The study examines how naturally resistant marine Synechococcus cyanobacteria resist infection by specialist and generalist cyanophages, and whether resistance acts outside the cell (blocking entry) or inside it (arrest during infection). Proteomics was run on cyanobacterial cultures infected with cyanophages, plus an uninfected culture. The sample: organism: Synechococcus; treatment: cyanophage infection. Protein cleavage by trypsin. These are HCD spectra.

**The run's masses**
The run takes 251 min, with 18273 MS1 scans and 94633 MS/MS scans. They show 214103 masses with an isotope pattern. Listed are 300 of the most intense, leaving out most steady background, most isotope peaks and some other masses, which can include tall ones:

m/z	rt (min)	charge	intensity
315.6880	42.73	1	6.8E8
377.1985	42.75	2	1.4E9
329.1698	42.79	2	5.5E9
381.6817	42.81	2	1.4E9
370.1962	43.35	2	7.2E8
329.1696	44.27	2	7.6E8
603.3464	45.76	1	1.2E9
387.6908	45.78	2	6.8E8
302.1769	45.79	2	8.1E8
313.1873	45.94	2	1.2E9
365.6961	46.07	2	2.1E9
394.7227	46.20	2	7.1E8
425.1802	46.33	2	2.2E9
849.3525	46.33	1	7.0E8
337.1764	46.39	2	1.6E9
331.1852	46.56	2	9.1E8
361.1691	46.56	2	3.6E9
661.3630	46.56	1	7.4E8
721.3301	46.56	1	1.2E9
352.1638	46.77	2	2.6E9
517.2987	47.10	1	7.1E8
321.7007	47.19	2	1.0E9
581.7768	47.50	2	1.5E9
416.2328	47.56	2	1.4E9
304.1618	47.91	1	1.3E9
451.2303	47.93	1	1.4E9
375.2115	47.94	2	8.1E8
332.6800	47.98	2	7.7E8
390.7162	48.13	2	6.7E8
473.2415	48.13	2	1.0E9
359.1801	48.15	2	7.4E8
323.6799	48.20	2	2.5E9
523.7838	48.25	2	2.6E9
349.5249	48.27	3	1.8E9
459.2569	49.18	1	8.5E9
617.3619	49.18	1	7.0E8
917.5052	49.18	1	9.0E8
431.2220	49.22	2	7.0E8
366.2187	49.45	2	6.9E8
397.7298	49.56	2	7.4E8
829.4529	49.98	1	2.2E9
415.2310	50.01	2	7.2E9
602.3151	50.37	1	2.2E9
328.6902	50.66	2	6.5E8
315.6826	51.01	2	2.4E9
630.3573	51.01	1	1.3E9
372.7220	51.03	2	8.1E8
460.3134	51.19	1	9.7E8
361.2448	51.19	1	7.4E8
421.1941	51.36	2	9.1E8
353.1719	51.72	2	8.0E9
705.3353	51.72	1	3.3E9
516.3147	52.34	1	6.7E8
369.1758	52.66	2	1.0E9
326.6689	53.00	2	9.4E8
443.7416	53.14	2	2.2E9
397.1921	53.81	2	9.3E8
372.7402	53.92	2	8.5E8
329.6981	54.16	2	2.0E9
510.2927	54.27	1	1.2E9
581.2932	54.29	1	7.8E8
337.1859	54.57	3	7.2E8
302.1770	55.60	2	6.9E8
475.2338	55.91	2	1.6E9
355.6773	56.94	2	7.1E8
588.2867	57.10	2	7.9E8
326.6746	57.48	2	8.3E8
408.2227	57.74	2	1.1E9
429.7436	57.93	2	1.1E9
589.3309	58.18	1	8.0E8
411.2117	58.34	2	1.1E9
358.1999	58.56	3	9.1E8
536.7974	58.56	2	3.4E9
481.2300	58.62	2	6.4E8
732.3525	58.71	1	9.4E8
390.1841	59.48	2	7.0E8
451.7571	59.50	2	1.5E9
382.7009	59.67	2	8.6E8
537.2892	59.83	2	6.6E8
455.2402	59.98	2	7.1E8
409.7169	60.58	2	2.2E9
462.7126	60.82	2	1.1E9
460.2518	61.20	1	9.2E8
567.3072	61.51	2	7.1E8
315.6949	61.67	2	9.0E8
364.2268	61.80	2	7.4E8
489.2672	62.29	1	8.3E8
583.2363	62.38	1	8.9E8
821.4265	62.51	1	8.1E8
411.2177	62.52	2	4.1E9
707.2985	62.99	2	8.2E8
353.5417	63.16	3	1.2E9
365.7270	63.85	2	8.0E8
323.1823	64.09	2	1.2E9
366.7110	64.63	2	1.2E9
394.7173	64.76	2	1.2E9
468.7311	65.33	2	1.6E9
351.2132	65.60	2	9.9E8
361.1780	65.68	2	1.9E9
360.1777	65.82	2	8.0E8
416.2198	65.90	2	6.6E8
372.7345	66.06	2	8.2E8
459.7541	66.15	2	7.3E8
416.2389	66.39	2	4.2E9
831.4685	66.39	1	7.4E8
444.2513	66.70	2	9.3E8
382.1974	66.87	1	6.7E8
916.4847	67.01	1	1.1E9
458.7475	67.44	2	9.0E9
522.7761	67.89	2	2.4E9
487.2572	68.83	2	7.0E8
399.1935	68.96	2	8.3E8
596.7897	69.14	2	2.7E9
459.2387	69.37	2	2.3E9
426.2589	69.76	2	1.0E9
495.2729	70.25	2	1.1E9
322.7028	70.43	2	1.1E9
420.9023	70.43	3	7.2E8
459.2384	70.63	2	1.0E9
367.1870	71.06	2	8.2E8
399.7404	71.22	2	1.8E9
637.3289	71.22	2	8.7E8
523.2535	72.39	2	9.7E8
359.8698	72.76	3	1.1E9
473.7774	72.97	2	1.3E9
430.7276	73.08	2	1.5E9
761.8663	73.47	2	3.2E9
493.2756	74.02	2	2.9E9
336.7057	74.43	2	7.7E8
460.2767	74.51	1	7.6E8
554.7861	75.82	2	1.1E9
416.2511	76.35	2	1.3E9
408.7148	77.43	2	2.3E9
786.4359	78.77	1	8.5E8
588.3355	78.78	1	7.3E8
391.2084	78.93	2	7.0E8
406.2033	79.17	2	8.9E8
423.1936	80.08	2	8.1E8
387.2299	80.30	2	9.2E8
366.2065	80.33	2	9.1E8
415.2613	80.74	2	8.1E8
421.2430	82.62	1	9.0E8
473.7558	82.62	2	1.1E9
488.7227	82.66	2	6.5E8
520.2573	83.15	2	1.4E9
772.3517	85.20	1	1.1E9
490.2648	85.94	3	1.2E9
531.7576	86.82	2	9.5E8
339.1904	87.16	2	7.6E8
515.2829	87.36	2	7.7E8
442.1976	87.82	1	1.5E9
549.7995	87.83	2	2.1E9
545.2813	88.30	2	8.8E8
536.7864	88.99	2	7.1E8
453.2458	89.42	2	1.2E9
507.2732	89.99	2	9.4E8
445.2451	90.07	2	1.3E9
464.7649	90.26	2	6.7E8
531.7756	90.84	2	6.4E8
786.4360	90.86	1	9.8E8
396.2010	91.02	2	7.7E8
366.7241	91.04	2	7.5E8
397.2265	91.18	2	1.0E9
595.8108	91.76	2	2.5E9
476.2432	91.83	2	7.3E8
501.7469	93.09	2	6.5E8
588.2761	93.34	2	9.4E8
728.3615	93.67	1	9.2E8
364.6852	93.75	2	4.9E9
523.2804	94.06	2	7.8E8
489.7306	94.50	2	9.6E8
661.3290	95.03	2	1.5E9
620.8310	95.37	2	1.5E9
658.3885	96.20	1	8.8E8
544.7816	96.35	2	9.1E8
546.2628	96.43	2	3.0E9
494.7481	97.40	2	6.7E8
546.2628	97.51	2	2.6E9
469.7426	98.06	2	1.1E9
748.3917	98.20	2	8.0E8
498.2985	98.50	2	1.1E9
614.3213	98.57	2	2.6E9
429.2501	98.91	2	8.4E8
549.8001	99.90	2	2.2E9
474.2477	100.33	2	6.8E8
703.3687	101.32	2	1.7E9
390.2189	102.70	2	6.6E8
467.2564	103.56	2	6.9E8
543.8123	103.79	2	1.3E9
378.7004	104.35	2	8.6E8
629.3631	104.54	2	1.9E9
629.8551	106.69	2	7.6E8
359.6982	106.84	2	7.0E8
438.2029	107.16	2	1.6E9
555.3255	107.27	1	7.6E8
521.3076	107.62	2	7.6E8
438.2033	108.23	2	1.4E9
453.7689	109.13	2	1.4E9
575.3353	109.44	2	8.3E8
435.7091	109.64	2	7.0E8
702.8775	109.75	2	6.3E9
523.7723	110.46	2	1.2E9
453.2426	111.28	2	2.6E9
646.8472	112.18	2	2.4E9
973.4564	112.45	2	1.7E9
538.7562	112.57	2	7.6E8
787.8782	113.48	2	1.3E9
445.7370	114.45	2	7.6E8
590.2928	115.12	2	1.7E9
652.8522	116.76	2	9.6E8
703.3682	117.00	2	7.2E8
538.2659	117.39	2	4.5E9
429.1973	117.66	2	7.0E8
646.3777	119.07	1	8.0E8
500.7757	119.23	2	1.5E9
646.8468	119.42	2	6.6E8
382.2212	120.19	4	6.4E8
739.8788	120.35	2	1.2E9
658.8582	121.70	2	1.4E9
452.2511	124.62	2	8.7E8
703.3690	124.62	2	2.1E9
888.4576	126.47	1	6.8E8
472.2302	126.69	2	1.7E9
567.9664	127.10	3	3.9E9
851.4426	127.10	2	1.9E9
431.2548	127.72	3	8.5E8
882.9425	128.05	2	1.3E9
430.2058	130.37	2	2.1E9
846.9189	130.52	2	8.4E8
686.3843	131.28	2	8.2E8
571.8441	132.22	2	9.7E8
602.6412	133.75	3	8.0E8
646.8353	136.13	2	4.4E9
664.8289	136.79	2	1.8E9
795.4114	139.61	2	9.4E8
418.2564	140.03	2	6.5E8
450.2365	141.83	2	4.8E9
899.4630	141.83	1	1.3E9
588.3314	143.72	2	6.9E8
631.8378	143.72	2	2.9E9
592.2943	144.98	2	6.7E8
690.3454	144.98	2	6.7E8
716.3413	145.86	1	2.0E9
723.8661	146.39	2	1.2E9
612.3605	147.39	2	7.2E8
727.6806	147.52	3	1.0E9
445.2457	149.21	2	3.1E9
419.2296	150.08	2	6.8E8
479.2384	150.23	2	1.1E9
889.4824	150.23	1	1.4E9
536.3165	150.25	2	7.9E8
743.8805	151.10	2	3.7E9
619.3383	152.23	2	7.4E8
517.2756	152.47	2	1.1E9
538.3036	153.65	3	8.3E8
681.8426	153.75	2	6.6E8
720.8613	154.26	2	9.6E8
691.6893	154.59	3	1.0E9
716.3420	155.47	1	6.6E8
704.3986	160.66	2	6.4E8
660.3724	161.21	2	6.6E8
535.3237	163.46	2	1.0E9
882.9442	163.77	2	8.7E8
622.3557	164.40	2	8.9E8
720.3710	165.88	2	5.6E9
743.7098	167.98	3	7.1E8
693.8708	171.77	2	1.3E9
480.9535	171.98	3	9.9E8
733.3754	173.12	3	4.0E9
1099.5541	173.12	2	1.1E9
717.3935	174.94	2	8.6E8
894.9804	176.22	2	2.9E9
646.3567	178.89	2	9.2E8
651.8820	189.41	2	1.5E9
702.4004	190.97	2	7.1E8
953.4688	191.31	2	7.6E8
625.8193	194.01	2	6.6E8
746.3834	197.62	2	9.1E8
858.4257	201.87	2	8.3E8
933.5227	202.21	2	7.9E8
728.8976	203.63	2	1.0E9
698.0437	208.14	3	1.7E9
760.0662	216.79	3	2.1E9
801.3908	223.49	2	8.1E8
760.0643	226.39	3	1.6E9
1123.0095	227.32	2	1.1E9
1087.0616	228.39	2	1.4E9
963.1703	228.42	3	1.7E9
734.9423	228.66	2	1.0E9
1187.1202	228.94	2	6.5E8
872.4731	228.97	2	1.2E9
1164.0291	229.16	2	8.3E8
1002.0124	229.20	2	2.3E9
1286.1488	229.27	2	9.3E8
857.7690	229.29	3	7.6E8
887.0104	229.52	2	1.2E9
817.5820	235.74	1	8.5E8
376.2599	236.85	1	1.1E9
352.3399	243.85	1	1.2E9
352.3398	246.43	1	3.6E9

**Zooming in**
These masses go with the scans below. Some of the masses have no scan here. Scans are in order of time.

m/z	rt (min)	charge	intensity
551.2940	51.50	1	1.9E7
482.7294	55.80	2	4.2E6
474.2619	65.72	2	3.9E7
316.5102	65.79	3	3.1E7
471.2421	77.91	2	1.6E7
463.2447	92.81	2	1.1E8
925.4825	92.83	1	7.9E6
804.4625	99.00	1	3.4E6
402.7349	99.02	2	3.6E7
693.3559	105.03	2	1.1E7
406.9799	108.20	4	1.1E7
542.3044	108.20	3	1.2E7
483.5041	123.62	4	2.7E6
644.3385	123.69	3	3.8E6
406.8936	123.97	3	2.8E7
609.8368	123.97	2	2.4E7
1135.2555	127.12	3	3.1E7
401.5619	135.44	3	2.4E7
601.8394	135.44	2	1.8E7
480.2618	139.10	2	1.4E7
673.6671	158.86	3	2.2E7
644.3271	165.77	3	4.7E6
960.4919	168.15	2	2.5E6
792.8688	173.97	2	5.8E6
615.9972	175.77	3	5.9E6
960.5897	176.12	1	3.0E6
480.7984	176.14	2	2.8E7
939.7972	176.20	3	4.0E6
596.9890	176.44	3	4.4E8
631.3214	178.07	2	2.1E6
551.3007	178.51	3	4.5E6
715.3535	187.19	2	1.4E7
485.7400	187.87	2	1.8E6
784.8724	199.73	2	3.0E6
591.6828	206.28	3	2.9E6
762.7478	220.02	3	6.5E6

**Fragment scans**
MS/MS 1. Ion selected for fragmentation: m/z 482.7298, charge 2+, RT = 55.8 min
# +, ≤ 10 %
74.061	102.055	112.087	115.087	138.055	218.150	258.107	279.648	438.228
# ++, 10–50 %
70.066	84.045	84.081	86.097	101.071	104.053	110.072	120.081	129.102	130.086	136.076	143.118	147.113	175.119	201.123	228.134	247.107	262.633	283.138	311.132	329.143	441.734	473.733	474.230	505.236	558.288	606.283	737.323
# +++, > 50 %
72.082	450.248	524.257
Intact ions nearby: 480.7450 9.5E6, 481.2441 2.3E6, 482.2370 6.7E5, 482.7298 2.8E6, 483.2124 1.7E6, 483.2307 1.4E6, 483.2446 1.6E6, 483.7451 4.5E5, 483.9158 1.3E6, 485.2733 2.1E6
Proposed peptide: AGVMTNSER
Match probability: 0.99
Interpreted peaks: 72.082 is Imm-V, 74.061 is Imm-T, 84.045 is Imm-E-H2O, 101.071 is a2, 102.055 is Imm-E, 104.053 is Imm-M, 112.087 is Imm-R-NH3, 175.119 is y1, 228.134 is b3, 505.236 is y4, 606.283 is y5, 737.323 is y6

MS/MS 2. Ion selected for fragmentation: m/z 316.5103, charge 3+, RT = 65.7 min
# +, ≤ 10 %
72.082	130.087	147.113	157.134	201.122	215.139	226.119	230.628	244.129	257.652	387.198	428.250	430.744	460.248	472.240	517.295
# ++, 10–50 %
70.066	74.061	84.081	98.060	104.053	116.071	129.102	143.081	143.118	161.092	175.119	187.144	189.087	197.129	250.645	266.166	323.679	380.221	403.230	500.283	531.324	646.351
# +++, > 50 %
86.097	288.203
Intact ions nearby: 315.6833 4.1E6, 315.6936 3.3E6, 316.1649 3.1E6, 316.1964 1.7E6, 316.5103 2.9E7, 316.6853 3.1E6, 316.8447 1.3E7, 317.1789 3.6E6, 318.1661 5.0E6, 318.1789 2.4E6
Proposed peptide: STLDKDLR
Match probability: 0.99
Interpreted peaks: 74.061 is Imm-T, 84.081 is Imm-K-NH3, 86.097 is Imm-L/I, 161.092 is a2, 175.119 is y1, 187.144 is internal TL-CO, 189.087 is b2, 197.129 is internal TL-H2O, 215.139 is internal TL, 244.129 is internal DK, 257.652 is y4-NH3^2+, 266.166 is y4^2+, 288.203 is y2, 323.679 is y5^2+, 380.221 is y6^2+, 403.230 is y3, 430.744 is y7^2+, 472.240 is internal LDKD, 531.324 is y4, 646.351 is y5

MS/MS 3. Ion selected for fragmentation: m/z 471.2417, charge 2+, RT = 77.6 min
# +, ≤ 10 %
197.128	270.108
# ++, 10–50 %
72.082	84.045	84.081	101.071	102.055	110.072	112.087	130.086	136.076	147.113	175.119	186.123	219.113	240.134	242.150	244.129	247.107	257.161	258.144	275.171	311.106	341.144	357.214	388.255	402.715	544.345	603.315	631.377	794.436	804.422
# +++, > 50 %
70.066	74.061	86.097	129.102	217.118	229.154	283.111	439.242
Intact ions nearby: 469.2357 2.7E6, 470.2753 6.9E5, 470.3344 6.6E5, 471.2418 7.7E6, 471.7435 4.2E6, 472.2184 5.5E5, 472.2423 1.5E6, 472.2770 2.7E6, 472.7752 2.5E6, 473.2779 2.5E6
Proposed peptide: M[Oxidation]YSGVLQK
Match probability: 0.99
Interpreted peaks: 72.082 is Imm-V, 84.045 is Imm-Q-NH3, 84.081 is Imm-K-NH3, 86.097 is Imm-L/I, 101.071 is Imm-Q, 129.102 is y1-H2O, 130.086 is y1-NH3, 136.076 is Imm-Y, 147.113 is y1, 244.129 is internal SGV, 247.107 is b2-CH4SO, 257.161 is y2-H2O, 258.144 is y2-NH3, 275.171 is y2, 283.111 is a2, 311.106 is b2, 357.214 is internal SGVL, 388.255 is y3, 439.242 is precursor-CH4SO^2+, 544.345 is y5, 603.315 is b6-CH4SO, 631.377 is y6, 794.436 is y7

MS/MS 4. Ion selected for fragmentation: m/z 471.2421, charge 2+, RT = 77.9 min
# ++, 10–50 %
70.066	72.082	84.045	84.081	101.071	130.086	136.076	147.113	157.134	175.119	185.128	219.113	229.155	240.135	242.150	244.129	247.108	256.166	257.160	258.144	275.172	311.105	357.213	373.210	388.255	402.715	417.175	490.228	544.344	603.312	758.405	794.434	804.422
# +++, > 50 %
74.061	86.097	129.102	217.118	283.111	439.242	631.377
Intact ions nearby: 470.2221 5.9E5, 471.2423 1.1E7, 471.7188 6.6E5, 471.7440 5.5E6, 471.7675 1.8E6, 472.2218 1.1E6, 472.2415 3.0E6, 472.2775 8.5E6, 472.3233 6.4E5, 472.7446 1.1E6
Same precursor as scan 3 and at about the same time. Shared peaks include that scan's b2, y1, y2, y3, y5, y6 and y7.
Proposed peptide: M[Oxidation]YSGVLQK
Match probability: 0.99
Interpreted peaks: 72.082 is Imm-V, 84.045 is Imm-Q-NH3, 84.081 is Imm-K-NH3, 86.097 is Imm-L/I, 101.071 is Imm-Q, 129.102 is y1-H2O, 130.086 is y1-NH3, 136.076 is Imm-Y, 147.113 is y1, 244.129 is internal SGV, 247.108 is b2-CH4SO, 257.160 is y2-H2O, 258.144 is y2-NH3, 275.172 is y2, 283.111 is a2, 311.105 is b2, 357.213 is internal SGVL, 388.255 is y3, 439.242 is precursor-CH4SO^2+, 490.228 is b5-CH4SO, 544.344 is y5, 603.312 is b6-CH4SO, 631.377 is y6, 794.434 is y7

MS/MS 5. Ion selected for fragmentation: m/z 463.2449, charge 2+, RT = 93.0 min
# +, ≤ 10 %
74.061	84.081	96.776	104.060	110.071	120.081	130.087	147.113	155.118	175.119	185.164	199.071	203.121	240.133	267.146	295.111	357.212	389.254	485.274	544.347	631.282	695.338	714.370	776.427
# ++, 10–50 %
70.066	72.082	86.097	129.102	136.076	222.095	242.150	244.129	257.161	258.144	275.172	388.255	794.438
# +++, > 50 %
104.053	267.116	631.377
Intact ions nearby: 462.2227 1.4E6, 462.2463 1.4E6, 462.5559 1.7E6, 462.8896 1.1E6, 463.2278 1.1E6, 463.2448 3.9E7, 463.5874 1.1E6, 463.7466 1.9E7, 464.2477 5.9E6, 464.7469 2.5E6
Relative to scan 3, this peptide measures about 15.99 Da lighter. The peaks in common include scan 3's y1, y2, y3, y5, y6 and y7. Moved by the same mass: scan 3's b2 to 295.111.
Proposed peptide: MYSGVLQK
Match probability: 0.99
Interpreted peaks: 72.082 is Imm-V, 84.081 is Imm-K-NH3, 86.097 is Imm-L/I, 104.053 is Imm-M, 129.102 is y1-H2O, 130.087 is y1-NH3, 136.076 is Imm-Y, 147.113 is y1, 242.150 is internal LQ, 244.129 is internal SGV, 257.161 is y2-H2O, 258.144 is y2-NH3, 267.116 is a2, 275.172 is y2, 295.111 is b2, 357.212 is internal SGVL, 388.255 is y3, 544.347 is y5, 631.377 is y6, 776.427 is y7-H2O, 794.438 is y7

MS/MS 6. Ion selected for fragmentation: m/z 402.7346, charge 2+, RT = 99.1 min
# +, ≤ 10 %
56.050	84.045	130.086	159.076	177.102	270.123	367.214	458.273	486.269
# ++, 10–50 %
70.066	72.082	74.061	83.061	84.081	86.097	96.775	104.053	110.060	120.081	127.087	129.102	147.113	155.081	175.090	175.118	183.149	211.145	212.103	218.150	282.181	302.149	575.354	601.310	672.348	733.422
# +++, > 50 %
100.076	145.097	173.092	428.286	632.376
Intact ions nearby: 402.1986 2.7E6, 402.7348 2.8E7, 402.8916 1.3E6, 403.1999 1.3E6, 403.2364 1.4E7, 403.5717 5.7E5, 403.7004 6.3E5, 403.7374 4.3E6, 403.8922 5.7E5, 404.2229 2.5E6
Proposed peptide: ATGFPIAK
Match probability: 0.95
Interpreted peaks: 70.066 is Imm-P, 74.061 is Imm-T, 84.081 is Imm-K-NH3, 86.097 is Imm-L/I, 120.081 is Imm-F, 129.102 is y1-H2O, 130.086 is y1-NH3, 145.097 is a2, 147.113 is y1, 155.081 is b2-H2O, 159.076 is internal TG, 173.092 is b2, 183.149 is internal PI-CO, 211.145 is internal PI, 212.103 is b3-H2O, 218.150 is y2, 282.181 is internal PIA, 302.149 is internal GFP, 367.214 is y7^2+, 428.286 is y4, 575.354 is y5, 632.376 is y6, 733.422 is y7

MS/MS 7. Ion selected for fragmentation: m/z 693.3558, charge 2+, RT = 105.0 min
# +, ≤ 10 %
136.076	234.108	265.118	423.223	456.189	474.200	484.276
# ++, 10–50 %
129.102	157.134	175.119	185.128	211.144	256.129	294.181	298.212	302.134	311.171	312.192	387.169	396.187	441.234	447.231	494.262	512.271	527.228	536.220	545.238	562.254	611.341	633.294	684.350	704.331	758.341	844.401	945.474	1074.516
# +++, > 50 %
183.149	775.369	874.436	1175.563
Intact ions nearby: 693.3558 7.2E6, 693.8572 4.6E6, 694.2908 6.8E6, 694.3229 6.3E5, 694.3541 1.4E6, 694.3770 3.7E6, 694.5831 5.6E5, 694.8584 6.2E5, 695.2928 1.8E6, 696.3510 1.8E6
Proposed peptide: PLTEAVAAADSQGR
Match probability: 0.99
Interpreted peaks: 175.119 is y1, 183.149 is a2, 211.144 is b2, 294.181 is b3-H2O, 302.134 is internal TEA, 312.192 is b3, 423.223 is b4-H2O, 441.234 is b4, 447.231 is y4, 484.276 is a5, 494.262 is b5-H2O, 512.271 is b5, 562.254 is y5, 611.341 is b6, 633.294 is y6, 684.350 is precursor-H2O^2+, 704.331 is y7, 758.341 is y8-NH3, 775.369 is y8, 874.436 is y9, 945.474 is y10, 1074.516 is y11, 1175.563 is y12

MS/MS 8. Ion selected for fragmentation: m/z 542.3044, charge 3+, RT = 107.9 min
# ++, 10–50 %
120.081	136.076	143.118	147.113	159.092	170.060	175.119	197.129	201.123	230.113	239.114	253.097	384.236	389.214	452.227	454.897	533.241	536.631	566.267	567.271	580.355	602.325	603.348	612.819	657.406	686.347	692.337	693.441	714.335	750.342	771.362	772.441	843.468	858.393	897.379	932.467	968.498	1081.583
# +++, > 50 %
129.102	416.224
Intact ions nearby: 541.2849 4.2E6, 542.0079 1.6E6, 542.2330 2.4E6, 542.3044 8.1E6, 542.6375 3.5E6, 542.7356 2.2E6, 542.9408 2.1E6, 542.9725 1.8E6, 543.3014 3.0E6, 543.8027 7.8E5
Proposed peptide: QRVPVIC[Carbamidomethyl]DLKPSGR
Match probability: 0.99
Interpreted peaks: 175.119 is y1, 384.236 is b3, 416.224 is y4, 536.631 is precursor-NH3^3+, 580.355 is b5, 612.819 is y11-NH3^2+, 657.406 is y6, 693.441 is b6, 772.441 is y7, 932.467 is y8, 968.498 is b8, 1081.583 is b9

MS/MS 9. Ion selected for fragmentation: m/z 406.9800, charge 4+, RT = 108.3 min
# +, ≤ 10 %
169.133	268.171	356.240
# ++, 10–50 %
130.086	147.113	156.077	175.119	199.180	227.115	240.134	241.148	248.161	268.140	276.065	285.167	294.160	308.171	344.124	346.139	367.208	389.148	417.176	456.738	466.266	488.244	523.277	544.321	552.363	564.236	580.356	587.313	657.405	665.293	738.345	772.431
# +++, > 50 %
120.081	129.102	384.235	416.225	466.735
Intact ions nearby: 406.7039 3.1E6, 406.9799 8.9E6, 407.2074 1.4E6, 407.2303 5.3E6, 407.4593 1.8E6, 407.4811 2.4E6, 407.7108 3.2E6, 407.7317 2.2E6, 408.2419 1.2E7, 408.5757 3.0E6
The same neutral mass as scan 8, in a different charge state and at about the same time. Shared peaks include scan 8's b3, b5, y1, y4, y6 and y7.
Proposed peptide: QRVPVIC[Carbamidomethyl]DLKPSGR
Match probability: 0.99
Interpreted peaks: 175.119 is y1, 241.148 is b4^2+, 268.140 is b2-NH3, 276.065 is internal C[Carbamidomethyl]D, 285.167 is b2, 356.240 is a3, 367.208 is b3-NH3, 384.235 is b3, 389.148 is internal IC[Carbamidomethyl]D, 416.225 is y4, 466.735 is y8^2+, 523.277 is y9^2+, 544.321 is y5, 552.363 is a5, 580.356 is b5, 657.405 is y6, 772.431 is y7

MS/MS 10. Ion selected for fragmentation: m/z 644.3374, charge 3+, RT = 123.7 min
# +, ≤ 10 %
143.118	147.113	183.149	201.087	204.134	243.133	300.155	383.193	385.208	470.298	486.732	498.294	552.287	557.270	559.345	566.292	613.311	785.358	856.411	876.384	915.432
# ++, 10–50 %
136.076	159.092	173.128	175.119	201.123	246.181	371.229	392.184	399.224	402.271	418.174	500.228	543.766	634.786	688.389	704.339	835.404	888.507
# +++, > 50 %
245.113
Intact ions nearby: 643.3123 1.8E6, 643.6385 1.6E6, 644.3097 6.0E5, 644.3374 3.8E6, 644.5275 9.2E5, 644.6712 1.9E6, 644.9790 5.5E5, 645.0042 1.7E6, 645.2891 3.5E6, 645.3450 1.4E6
Proposed peptide: KM[Oxidation]SHISTGGGASLELLEGK
Match probability: 0.85
Other candidates: KMSH[Oxidation]ISTGGGASLELLEGK (0.05)
Positional isomers that this scan does not fully resolve.
Interpreted peaks under the best match: 147.113 is y1, 204.134 is y2, 486.732 is b10^2+, 500.228 is b4, 559.345 is y5, 613.311 is b5, 688.389 is y6, 888.507 is y8, 915.432 is b9

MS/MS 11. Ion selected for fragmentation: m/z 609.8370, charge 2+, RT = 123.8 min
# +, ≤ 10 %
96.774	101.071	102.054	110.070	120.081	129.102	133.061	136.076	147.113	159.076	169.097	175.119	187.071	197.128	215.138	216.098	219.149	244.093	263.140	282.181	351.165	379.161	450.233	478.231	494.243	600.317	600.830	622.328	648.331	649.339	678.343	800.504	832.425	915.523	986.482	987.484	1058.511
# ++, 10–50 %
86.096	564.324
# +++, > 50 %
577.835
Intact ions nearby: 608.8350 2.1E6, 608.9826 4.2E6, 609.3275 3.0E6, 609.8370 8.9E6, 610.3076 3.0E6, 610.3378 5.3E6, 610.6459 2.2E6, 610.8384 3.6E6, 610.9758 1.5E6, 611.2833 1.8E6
Proposed peptide: M[Oxidation]RDAITGLIGR
Match probability: 0.90
Interpreted peaks: 86.096 is Imm-L/I, 175.119 is y1, 577.835 is precursor-CH4SO^2+, 600.830 is precursor-H2O^2+, 800.504 is y8, 915.523 is y9

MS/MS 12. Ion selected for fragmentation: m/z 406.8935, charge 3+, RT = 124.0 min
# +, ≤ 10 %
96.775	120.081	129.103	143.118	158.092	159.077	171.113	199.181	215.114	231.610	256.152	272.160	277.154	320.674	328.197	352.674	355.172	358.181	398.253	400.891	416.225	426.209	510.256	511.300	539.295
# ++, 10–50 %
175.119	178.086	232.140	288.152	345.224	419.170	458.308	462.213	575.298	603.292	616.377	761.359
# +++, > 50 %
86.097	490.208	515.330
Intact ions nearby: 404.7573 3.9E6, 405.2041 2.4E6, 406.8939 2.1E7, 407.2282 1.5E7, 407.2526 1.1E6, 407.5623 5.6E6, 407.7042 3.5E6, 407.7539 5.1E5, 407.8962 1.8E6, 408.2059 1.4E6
Proposed peptide: M[Oxidation]RDAITGLIGR
Match probability: 0.99
Interpreted peaks: 86.097 is Imm-L/I, 143.118 is internal GL-CO, 158.092 is y1-NH3, 159.077 is internal TG, 171.113 is internal GL, 175.119 is y1, 215.114 is y2-NH3, 232.140 is y2, 272.160 is internal ITG, 328.197 is y3-NH3, 345.224 is y3, 352.674 is b6^2+, 355.172 is b3-CH4SO, 400.891 is precursor-H2O^3+, 419.170 is b3, 426.209 is b4-CH4SO, 458.308 is y4, 462.213 is a4, 490.208 is b4, 515.330 is y5, 539.295 is b5-CH4SO, 575.298 is a5, 603.292 is b5, 616.377 is y6, 761.359 is b7

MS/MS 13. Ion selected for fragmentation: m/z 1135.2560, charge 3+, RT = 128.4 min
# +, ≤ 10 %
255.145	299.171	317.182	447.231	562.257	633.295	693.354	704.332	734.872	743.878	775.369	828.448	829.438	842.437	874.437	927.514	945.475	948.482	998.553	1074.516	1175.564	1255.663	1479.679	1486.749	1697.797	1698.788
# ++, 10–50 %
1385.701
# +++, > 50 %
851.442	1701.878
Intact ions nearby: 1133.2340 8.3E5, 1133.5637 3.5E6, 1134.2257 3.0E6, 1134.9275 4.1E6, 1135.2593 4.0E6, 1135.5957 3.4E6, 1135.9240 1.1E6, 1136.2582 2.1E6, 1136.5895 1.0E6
Proposed peptide: unidentified

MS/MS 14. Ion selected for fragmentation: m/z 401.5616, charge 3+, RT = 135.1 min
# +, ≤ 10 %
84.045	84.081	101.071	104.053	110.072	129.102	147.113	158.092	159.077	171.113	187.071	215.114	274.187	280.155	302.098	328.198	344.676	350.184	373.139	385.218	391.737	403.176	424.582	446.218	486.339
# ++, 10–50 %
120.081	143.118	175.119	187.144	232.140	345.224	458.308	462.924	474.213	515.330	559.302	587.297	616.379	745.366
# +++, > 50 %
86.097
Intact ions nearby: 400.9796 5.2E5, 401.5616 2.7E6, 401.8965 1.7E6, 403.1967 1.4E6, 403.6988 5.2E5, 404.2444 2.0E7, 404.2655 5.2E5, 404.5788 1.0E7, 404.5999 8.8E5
Against scan 12, the neutral mass is about 16.00 Da lighter. The peaks in common include scan 12's y1, y2, y3, y4, y5 and y6. Shifted by that mass, divided by the ion's charge: that scan's b3 to 403.176, b4 to 474.213, b5 to 587.297, b6^2+ to 344.676, b7 to 745.366.
Proposed peptide: MRDAITGLIGR
Match probability: 0.99
Interpreted peaks: 86.097 is Imm-L/I, 104.053 is Imm-M, 143.118 is internal GL-CO, 158.092 is y1-NH3, 159.077 is internal TG, 171.113 is internal GL, 175.119 is y1, 187.071 is internal DA, 215.114 is y2-NH3, 232.140 is y2, 328.198 is y3-NH3, 344.676 is b6^2+, 345.224 is y3, 403.176 is b3, 446.218 is a4, 458.308 is y4, 474.213 is b4, 515.330 is y5, 559.302 is a5, 587.297 is b5, 616.379 is y6, 745.366 is b7

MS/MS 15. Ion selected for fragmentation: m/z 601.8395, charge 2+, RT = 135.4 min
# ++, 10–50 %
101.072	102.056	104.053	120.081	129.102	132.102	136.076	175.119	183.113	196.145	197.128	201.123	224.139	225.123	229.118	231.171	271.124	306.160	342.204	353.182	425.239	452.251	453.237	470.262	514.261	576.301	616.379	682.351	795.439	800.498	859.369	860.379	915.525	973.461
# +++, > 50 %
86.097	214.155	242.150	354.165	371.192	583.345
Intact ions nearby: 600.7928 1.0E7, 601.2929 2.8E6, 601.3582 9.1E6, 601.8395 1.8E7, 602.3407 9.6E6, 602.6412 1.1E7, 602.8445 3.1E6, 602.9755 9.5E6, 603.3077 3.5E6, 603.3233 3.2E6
Relative to scan 11, the neutral mass is about 15.99 Da lighter. The peaks in common include scan 11's y1, y8 and y9.
Proposed peptide: MRDAITGLIGR
Match probability: 0.90
Interpreted peaks: 86.097 is Imm-L/I, 104.053 is Imm-M, 175.119 is y1, 271.124 is b2-NH3, 616.379 is y6, 800.498 is y8, 915.525 is y9

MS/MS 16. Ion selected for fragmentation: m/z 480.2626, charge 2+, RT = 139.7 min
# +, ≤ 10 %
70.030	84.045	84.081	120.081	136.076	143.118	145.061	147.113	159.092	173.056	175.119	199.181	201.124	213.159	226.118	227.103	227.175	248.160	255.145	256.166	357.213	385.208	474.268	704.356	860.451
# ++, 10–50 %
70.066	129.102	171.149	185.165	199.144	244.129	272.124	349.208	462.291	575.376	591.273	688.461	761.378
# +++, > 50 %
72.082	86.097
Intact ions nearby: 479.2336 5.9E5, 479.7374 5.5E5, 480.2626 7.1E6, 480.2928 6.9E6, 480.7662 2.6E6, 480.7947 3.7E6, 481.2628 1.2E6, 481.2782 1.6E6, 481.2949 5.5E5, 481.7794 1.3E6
Proposed peptide: VVGLGMMPR
Match probability: 0.99
Interpreted peaks: 70.066 is Imm-P, 72.082 is Imm-V, 86.097 is Imm-L/I, 171.149 is a2, 175.119 is y1, 199.144 is b2, 255.145 is y2-NH3, 256.166 is b3, 591.273 is y5, 704.356 is y6, 761.378 is y7, 860.451 is y8

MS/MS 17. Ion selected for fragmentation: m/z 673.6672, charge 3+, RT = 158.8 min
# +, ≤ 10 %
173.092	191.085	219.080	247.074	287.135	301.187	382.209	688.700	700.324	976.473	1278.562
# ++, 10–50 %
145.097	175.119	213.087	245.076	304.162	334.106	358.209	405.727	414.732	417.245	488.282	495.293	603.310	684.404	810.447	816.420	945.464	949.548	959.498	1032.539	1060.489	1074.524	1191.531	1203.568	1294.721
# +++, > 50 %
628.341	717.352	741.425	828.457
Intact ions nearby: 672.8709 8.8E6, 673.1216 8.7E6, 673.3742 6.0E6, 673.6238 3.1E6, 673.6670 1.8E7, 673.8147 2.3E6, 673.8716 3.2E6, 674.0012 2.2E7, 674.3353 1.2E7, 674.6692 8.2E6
Proposed peptide: unassigned

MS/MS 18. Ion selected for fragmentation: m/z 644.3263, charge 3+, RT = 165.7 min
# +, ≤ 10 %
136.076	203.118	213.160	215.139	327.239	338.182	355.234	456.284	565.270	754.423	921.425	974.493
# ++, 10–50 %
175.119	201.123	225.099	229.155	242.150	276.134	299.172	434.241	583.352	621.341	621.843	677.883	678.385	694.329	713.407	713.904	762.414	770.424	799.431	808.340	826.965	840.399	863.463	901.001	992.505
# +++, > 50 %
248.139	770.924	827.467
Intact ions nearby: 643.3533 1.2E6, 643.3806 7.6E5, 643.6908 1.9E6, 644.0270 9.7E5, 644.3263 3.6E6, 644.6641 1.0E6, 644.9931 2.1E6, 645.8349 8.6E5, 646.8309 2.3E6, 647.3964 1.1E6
Proposed peptide: SHISWTQVETGSAITWK
Match probability: 0.90
Interpreted peaks: 225.099 is b2, 338.182 is b3, 434.241 is y3, 694.329 is b6-H2O, 762.414 is y7, 840.399 is b7, 863.463 is y8, 974.493 is y9-H2O, 992.505 is y9

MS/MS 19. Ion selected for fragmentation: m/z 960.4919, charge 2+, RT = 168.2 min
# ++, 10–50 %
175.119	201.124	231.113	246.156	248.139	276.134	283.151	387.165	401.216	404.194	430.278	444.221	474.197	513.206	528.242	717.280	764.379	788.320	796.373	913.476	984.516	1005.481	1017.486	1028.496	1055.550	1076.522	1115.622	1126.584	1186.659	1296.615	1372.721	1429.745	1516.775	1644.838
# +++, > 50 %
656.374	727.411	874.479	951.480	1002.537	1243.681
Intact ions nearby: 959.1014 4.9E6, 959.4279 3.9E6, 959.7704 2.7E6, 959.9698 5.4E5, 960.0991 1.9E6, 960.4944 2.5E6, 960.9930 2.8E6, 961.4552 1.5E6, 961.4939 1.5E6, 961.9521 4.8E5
Proposed peptide: QFQSGEGAIQFAPEAIAR
Match probability: 0.90
Interpreted peaks: 175.119 is y1, 246.156 is y2, 248.139 is a2, 276.134 is b2, 387.165 is b3-NH3, 404.194 is b3, 430.278 is y4, 474.197 is b4-NH3, 656.374 is y6, 717.280 is b7-NH3, 727.411 is y7, 788.320 is b8-NH3, 874.479 is y8, 951.480 is precursor-H2O^2+, 1002.537 is y9, 1115.622 is y10, 1186.659 is y11, 1243.681 is y12, 1372.721 is y13, 1429.745 is y14, 1516.775 is y15, 1644.838 is y16

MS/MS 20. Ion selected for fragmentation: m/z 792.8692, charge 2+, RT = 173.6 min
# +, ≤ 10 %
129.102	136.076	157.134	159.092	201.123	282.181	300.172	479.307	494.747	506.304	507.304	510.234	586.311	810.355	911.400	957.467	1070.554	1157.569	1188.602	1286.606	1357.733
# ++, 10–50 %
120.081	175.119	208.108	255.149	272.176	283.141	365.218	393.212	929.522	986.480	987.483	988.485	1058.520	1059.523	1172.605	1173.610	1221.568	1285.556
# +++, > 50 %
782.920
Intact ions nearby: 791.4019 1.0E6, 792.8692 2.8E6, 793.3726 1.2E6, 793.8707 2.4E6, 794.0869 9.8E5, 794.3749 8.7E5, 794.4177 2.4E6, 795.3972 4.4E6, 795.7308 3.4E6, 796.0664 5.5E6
Proposed peptide: WLGGM[Oxidation]LTNWSTM[Oxidation]R
Match probability: 0.90
Interpreted peaks: 159.092 is Imm-W, 175.119 is y1, 272.176 is a2, 300.172 is b2, 510.234 is y4, 810.355 is y6, 911.400 is y7, 1221.568 is y11-CH4SO, 1285.556 is y11

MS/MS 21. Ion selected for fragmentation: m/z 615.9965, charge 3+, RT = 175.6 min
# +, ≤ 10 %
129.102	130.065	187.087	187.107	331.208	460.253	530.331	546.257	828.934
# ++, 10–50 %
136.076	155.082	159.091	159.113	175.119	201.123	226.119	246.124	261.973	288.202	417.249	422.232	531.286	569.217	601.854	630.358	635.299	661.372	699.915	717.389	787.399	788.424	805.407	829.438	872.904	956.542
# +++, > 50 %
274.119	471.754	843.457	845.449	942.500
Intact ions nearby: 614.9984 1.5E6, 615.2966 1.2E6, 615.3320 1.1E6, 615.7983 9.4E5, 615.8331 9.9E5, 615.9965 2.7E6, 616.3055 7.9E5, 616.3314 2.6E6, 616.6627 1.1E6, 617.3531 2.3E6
Proposed peptide: [Carbamidomethyl]-ETYLALGVPGASVAEGVR
Match probability: 0.50
Interpreted peaks: 136.076 is Imm-Y, 155.082 is internal PG, 159.113 is internal SV-CO, 175.119 is y1, 187.107 is internal SV, 226.119 is internal PGA, 331.208 is y3, 460.253 is y4, 471.754 is y10^2+, 531.286 is y5, 546.257 is b4-H2O, 630.358 is y6, 635.299 is b5, 717.389 is y7, 787.399 is b7-H2O, 788.424 is y8, 805.407 is b7, 845.449 is y9, 942.500 is y10

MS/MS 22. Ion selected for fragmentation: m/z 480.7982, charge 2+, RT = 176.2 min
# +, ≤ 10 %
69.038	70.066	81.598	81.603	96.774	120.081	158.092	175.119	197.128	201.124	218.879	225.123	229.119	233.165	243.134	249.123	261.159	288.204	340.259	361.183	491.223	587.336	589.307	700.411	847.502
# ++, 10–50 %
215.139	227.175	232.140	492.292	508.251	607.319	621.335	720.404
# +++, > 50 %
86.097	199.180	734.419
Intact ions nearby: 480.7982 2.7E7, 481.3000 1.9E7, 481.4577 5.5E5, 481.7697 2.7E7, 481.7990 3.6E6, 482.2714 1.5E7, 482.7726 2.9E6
Proposed peptide: IILLFEGR
Match probability: 0.99
Interpreted peaks: 86.097 is Imm-L/I, 120.081 is Imm-F, 158.092 is y1-NH3, 175.119 is y1, 199.180 is a2, 227.175 is b2, 232.140 is y2, 233.165 is internal LF-CO, 261.159 is internal LF, 340.259 is b3, 361.183 is y3, 491.223 is y4-NH3, 508.251 is y4, 621.335 is y5, 734.419 is y6, 847.502 is y7

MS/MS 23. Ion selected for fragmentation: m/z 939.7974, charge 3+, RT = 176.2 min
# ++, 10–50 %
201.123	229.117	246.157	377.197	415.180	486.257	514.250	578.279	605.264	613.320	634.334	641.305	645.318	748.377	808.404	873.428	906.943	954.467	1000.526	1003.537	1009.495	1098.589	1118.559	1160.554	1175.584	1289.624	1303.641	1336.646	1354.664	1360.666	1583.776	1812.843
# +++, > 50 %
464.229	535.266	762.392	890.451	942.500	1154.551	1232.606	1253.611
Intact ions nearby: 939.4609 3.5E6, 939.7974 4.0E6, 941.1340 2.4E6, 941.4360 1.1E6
Proposed peptide: AAED[Methyl]VVFGHSEVTTGAGGDIQQVASMAR
Match probability: 0.40
Other candidates: AAE[Methyl]DVVFGHSEVTTGAGGDIQQVASMAR (0.25); AAEDVVFGHSE[Methyl]VTTGAGGDIQQVASMAR (0.15)
Positional isomers that this scan does not fully resolve.
Interpreted peaks under the best match: 201.123 is internal VT, 229.117 is internal D[Methyl]V, 246.157 is y2, 377.197 is y3, 464.229 is y4, 514.250 is b10^2+, 535.266 is y5, 634.334 is y6, 762.392 is y7, 873.428 is y8-NH3, 890.451 is y8, 1003.537 is y9, 1118.559 is y10, 1175.584 is y11, 1232.606 is y12, 1303.641 is y13, 1360.666 is y14

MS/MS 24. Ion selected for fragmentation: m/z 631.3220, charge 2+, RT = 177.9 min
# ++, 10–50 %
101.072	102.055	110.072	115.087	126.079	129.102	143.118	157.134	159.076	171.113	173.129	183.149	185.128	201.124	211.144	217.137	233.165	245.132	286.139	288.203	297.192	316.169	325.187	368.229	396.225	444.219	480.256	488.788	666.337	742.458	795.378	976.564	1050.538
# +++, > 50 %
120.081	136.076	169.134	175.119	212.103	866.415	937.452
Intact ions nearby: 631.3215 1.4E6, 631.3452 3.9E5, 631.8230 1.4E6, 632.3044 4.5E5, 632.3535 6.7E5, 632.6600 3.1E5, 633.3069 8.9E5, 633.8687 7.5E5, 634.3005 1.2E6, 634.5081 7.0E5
Proposed peptide: GGPLAAEWFSAR
Match probability: 0.99
Interpreted peaks: 102.055 is Imm-E, 120.081 is Imm-F, 157.134 is internal LA-CO, 159.076 is internal SA, 175.119 is y1, 183.149 is internal PL-CO, 185.128 is internal LA, 211.144 is internal PL, 212.103 is b3, 297.192 is a4, 325.187 is b4, 368.229 is a5, 396.225 is b5, 480.256 is y4, 666.337 is y5, 795.378 is y6, 866.415 is y7, 937.452 is y8, 1050.538 is y9

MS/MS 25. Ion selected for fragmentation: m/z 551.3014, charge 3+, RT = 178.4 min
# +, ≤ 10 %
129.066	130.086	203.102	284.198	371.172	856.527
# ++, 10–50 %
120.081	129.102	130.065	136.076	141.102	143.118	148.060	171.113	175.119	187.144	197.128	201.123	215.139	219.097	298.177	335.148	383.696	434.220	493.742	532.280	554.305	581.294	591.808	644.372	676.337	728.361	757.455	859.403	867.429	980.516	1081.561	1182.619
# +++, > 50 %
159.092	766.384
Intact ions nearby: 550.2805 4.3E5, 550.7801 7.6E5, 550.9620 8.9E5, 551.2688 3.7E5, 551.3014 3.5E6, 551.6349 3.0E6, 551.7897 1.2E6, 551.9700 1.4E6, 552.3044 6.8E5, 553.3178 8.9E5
Proposed peptide: IGIWTTLTPDHLER
Match probability: 0.99
Interpreted peaks: 143.118 is a2, 159.092 is Imm-W, 171.113 is b2, 175.119 is y1, 187.144 is internal TL-CO, 197.128 is internal TL-H2O, 203.102 is internal TT, 215.139 is internal TL, 284.198 is b3, 383.696 is y6^2+, 434.220 is y7^2+, 532.280 is y9-H2O^2+, 554.305 is y4, 591.808 is y10^2+, 676.337 is y11-NH3^2+, 766.384 is y6, 867.429 is y7, 980.516 is y8, 1081.561 is y9, 1182.619 is y10

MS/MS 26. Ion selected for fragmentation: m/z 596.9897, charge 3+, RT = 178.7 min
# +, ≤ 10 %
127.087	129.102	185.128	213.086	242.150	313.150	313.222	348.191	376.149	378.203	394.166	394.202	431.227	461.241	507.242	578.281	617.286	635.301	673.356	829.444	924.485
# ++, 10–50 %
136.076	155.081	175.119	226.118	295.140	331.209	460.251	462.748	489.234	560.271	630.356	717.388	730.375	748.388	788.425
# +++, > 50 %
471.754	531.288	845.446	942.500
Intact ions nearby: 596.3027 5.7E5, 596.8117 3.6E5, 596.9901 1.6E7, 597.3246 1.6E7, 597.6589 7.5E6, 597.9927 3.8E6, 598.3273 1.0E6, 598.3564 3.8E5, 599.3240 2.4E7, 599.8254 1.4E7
Proposed peptide: ETYLALGVPGASVAEGVR
Match probability: 0.99
Interpreted peaks: 127.087 is internal PG-CO, 136.076 is Imm-Y, 155.081 is internal PG, 175.119 is y1, 185.128 is internal LA, 213.086 is b2-H2O, 226.118 is internal PGA, 242.150 is internal ALG, 313.150 is internal PGAS, 331.209 is y3, 348.191 is internal YLA, 376.149 is b3-H2O, 378.203 is internal TYL, 460.251 is y4, 462.748 is y10-H2O^2+, 471.754 is y10^2+, 489.234 is b4-H2O, 507.242 is b4, 531.288 is y5, 560.271 is b5-H2O, 578.281 is b5, 630.356 is y6, 673.356 is b6-H2O, 717.388 is y7, 730.375 is b7-H2O, 748.388 is b7, 788.425 is y8, 829.444 is b8-H2O, 845.446 is y9, 924.485 is y10-H2O, 942.500 is y10

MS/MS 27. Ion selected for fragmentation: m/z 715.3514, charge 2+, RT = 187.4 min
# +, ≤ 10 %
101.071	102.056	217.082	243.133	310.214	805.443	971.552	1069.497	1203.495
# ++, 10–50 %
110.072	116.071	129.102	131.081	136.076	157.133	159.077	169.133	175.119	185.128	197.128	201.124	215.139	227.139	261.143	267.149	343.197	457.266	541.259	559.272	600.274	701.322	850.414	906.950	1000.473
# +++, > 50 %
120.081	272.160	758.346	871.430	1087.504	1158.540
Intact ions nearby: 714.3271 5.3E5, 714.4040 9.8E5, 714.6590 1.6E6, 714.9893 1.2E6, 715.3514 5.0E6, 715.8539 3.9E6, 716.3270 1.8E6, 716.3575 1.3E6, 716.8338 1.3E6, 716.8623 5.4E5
Proposed peptide: SALASEIGTYFDR
Match probability: 0.99
Interpreted peaks: 102.056 is Imm-E, 120.081 is Imm-F, 131.081 is a2, 136.076 is Imm-Y, 157.133 is internal AL-CO, 159.077 is b2, 175.119 is y1, 185.128 is internal AL, 215.139 is internal EI-CO, 217.082 is internal SE, 243.133 is internal EI, 272.160 is b3, 343.197 is b4, 541.259 is b6-H2O, 559.272 is b6, 600.274 is y4, 701.322 is y5, 758.346 is y6, 871.430 is y7, 1000.473 is y8, 1069.497 is y9-H2O, 1087.504 is y9, 1158.540 is y10

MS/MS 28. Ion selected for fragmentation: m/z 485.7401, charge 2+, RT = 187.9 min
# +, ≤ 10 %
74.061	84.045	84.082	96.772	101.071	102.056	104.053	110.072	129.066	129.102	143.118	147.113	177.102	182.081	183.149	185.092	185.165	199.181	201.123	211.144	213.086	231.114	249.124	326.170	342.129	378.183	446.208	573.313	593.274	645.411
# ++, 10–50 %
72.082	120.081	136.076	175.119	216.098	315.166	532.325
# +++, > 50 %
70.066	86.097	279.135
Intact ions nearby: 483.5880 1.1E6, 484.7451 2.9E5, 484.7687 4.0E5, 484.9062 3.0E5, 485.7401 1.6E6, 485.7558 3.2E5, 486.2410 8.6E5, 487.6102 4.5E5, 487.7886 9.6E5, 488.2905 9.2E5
Proposed peptide: TNVMFVPY
Match probability: 0.99
Interpreted peaks: 70.066 is Imm-P, 72.082 is Imm-V, 74.061 is a1, 104.053 is Imm-M, 120.081 is Imm-F, 136.076 is Imm-Y, 182.081 is y1, 216.098 is b2, 231.114 is internal VM, 279.135 is y2, 315.166 is b3, 378.183 is internal VMF, 446.208 is b4, 593.274 is b5

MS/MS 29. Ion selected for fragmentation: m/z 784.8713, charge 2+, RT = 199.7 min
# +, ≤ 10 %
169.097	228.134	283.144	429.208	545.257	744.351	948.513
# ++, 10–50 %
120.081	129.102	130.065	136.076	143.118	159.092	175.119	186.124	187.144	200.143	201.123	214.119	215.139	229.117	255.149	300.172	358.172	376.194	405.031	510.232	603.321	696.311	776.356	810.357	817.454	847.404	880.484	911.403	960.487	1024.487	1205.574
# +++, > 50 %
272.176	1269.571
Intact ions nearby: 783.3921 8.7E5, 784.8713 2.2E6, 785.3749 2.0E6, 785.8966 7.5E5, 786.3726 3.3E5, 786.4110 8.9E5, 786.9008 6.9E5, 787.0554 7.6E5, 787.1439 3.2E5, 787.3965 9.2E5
Relative to scan 20, the neutral mass is about 16.00 Da lighter. The peaks in common include that scan's b2, y1, y4, y6 and y7. Moved by the same mass: that scan's y11 to 1269.571.
Proposed peptide: WLGGMLTNWSTM[Oxidation]R
Match probability: 0.99
Interpreted peaks: 159.092 is Imm-W, 175.119 is y1, 187.144 is internal LT-CO, 215.139 is internal LT, 228.134 is internal LGG, 272.176 is a2, 300.172 is b2, 510.232 is y4, 545.257 is b5, 696.311 is y5, 776.356 is precursor-NH3^2+, 810.357 is y6, 847.404 is y7-CH4SO, 911.403 is y7, 960.487 is y8-CH4SO, 1024.487 is y8, 1205.574 is y11-CH4SO, 1269.571 is y11

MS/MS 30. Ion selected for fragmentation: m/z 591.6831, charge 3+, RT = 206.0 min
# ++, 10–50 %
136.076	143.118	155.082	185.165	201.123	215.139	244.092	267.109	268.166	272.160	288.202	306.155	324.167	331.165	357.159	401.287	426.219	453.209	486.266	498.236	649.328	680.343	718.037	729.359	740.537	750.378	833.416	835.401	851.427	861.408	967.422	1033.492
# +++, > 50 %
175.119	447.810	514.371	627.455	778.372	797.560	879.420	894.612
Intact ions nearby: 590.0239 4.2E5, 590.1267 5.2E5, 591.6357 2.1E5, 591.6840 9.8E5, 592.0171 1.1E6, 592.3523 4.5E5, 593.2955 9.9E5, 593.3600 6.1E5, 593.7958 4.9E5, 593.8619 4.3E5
Proposed peptide: SREIYETPGLLLLIR
Match probability: 0.99
Interpreted peaks: 136.076 is Imm-Y, 155.082 is internal PG, 175.119 is y1, 268.166 is internal PGL, 288.202 is y2, 401.287 is y3, 447.810 is y8^2+, 486.266 is b4, 514.371 is y4, 627.455 is y5, 649.328 is b5, 740.537 is y6, 750.378 is a6, 778.372 is b6, 797.560 is y7, 851.427 is a7, 861.408 is b7-H2O, 879.420 is b7, 894.612 is y8, 1033.492 is b9

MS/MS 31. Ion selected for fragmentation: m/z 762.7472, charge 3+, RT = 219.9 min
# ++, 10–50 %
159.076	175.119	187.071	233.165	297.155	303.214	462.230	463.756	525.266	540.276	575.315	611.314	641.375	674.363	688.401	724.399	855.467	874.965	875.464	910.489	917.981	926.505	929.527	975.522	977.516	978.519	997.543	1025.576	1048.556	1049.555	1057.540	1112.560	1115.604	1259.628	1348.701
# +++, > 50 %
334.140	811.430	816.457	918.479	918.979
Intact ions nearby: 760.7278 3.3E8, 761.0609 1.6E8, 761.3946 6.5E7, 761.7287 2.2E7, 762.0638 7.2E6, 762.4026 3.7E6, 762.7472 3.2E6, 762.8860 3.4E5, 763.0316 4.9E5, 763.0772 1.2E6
Proposed peptide: RLSNVAVDAVFDSVSIATTYR via the M+2 peak
Match probability: 0.90
Interpreted peaks: 175.119 is y1, 297.155 is y5-H2O^2+, 463.756 is b9^2+, 540.276 is y4, 611.314 is y5, 641.375 is b6, 724.399 is y6, 811.430 is y7, 855.467 is b8, 926.505 is b9, 1025.576 is b10, 1112.560 is y10, 1259.628 is y11

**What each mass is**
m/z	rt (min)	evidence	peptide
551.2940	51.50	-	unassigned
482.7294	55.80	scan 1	AGVMTNSER
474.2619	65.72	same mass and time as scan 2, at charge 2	STLDKDLR
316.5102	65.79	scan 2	STLDKDLR
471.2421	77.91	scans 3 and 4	M[Oxidation]YSGVLQK
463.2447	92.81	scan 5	MYSGVLQK
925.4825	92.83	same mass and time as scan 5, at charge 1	MYSGVLQK
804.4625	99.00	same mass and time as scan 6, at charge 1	ATGFPIAK
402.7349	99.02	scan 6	ATGFPIAK
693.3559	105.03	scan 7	PLTEAVAAADSQGR
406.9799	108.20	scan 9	QRVPVIC[Carbamidomethyl]DLKPSGR
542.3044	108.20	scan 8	QRVPVIC[Carbamidomethyl]DLKPSGR
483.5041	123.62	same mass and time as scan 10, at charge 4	KM[Oxidation]SHISTGGGASLELLEGK (site uncertain)
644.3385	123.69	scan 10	KM[Oxidation]SHISTGGGASLELLEGK (site uncertain)
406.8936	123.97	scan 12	M[Oxidation]RDAITGLIGR
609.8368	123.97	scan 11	M[Oxidation]RDAITGLIGR
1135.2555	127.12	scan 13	unassigned
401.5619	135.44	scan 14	MRDAITGLIGR
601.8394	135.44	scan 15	MRDAITGLIGR
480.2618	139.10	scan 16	VVGLGMMPR
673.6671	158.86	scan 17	unassigned
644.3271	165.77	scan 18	SHISWTQVETGSAITWK
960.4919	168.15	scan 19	QFQSGEGAIQFAPEAIAR
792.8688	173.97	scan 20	WLGGM[Oxidation]LTNWSTM[Oxidation]R
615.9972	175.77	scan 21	[Carbamidomethyl]-ETYLALGVPGASVAEGVR (only a guess)
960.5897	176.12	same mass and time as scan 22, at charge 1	IILLFEGR
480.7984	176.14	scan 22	IILLFEGR
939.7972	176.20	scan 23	AAED[Methyl]VVFGHSEVTTGAGGDIQQVASMAR (site uncertain)
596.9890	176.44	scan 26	ETYLALGVPGASVAEGVR
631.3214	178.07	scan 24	GGPLAAEWFSAR
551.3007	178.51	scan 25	IGIWTTLTPDHLER
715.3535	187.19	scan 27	SALASEIGTYFDR
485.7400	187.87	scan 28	TNVMFVPY
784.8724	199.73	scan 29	WLGGMLTNWSTM[Oxidation]R
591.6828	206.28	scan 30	SREIYETPGLLLLIR
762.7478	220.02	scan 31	RLSNVAVDAVFDSVSIATTYR via the M+2 peak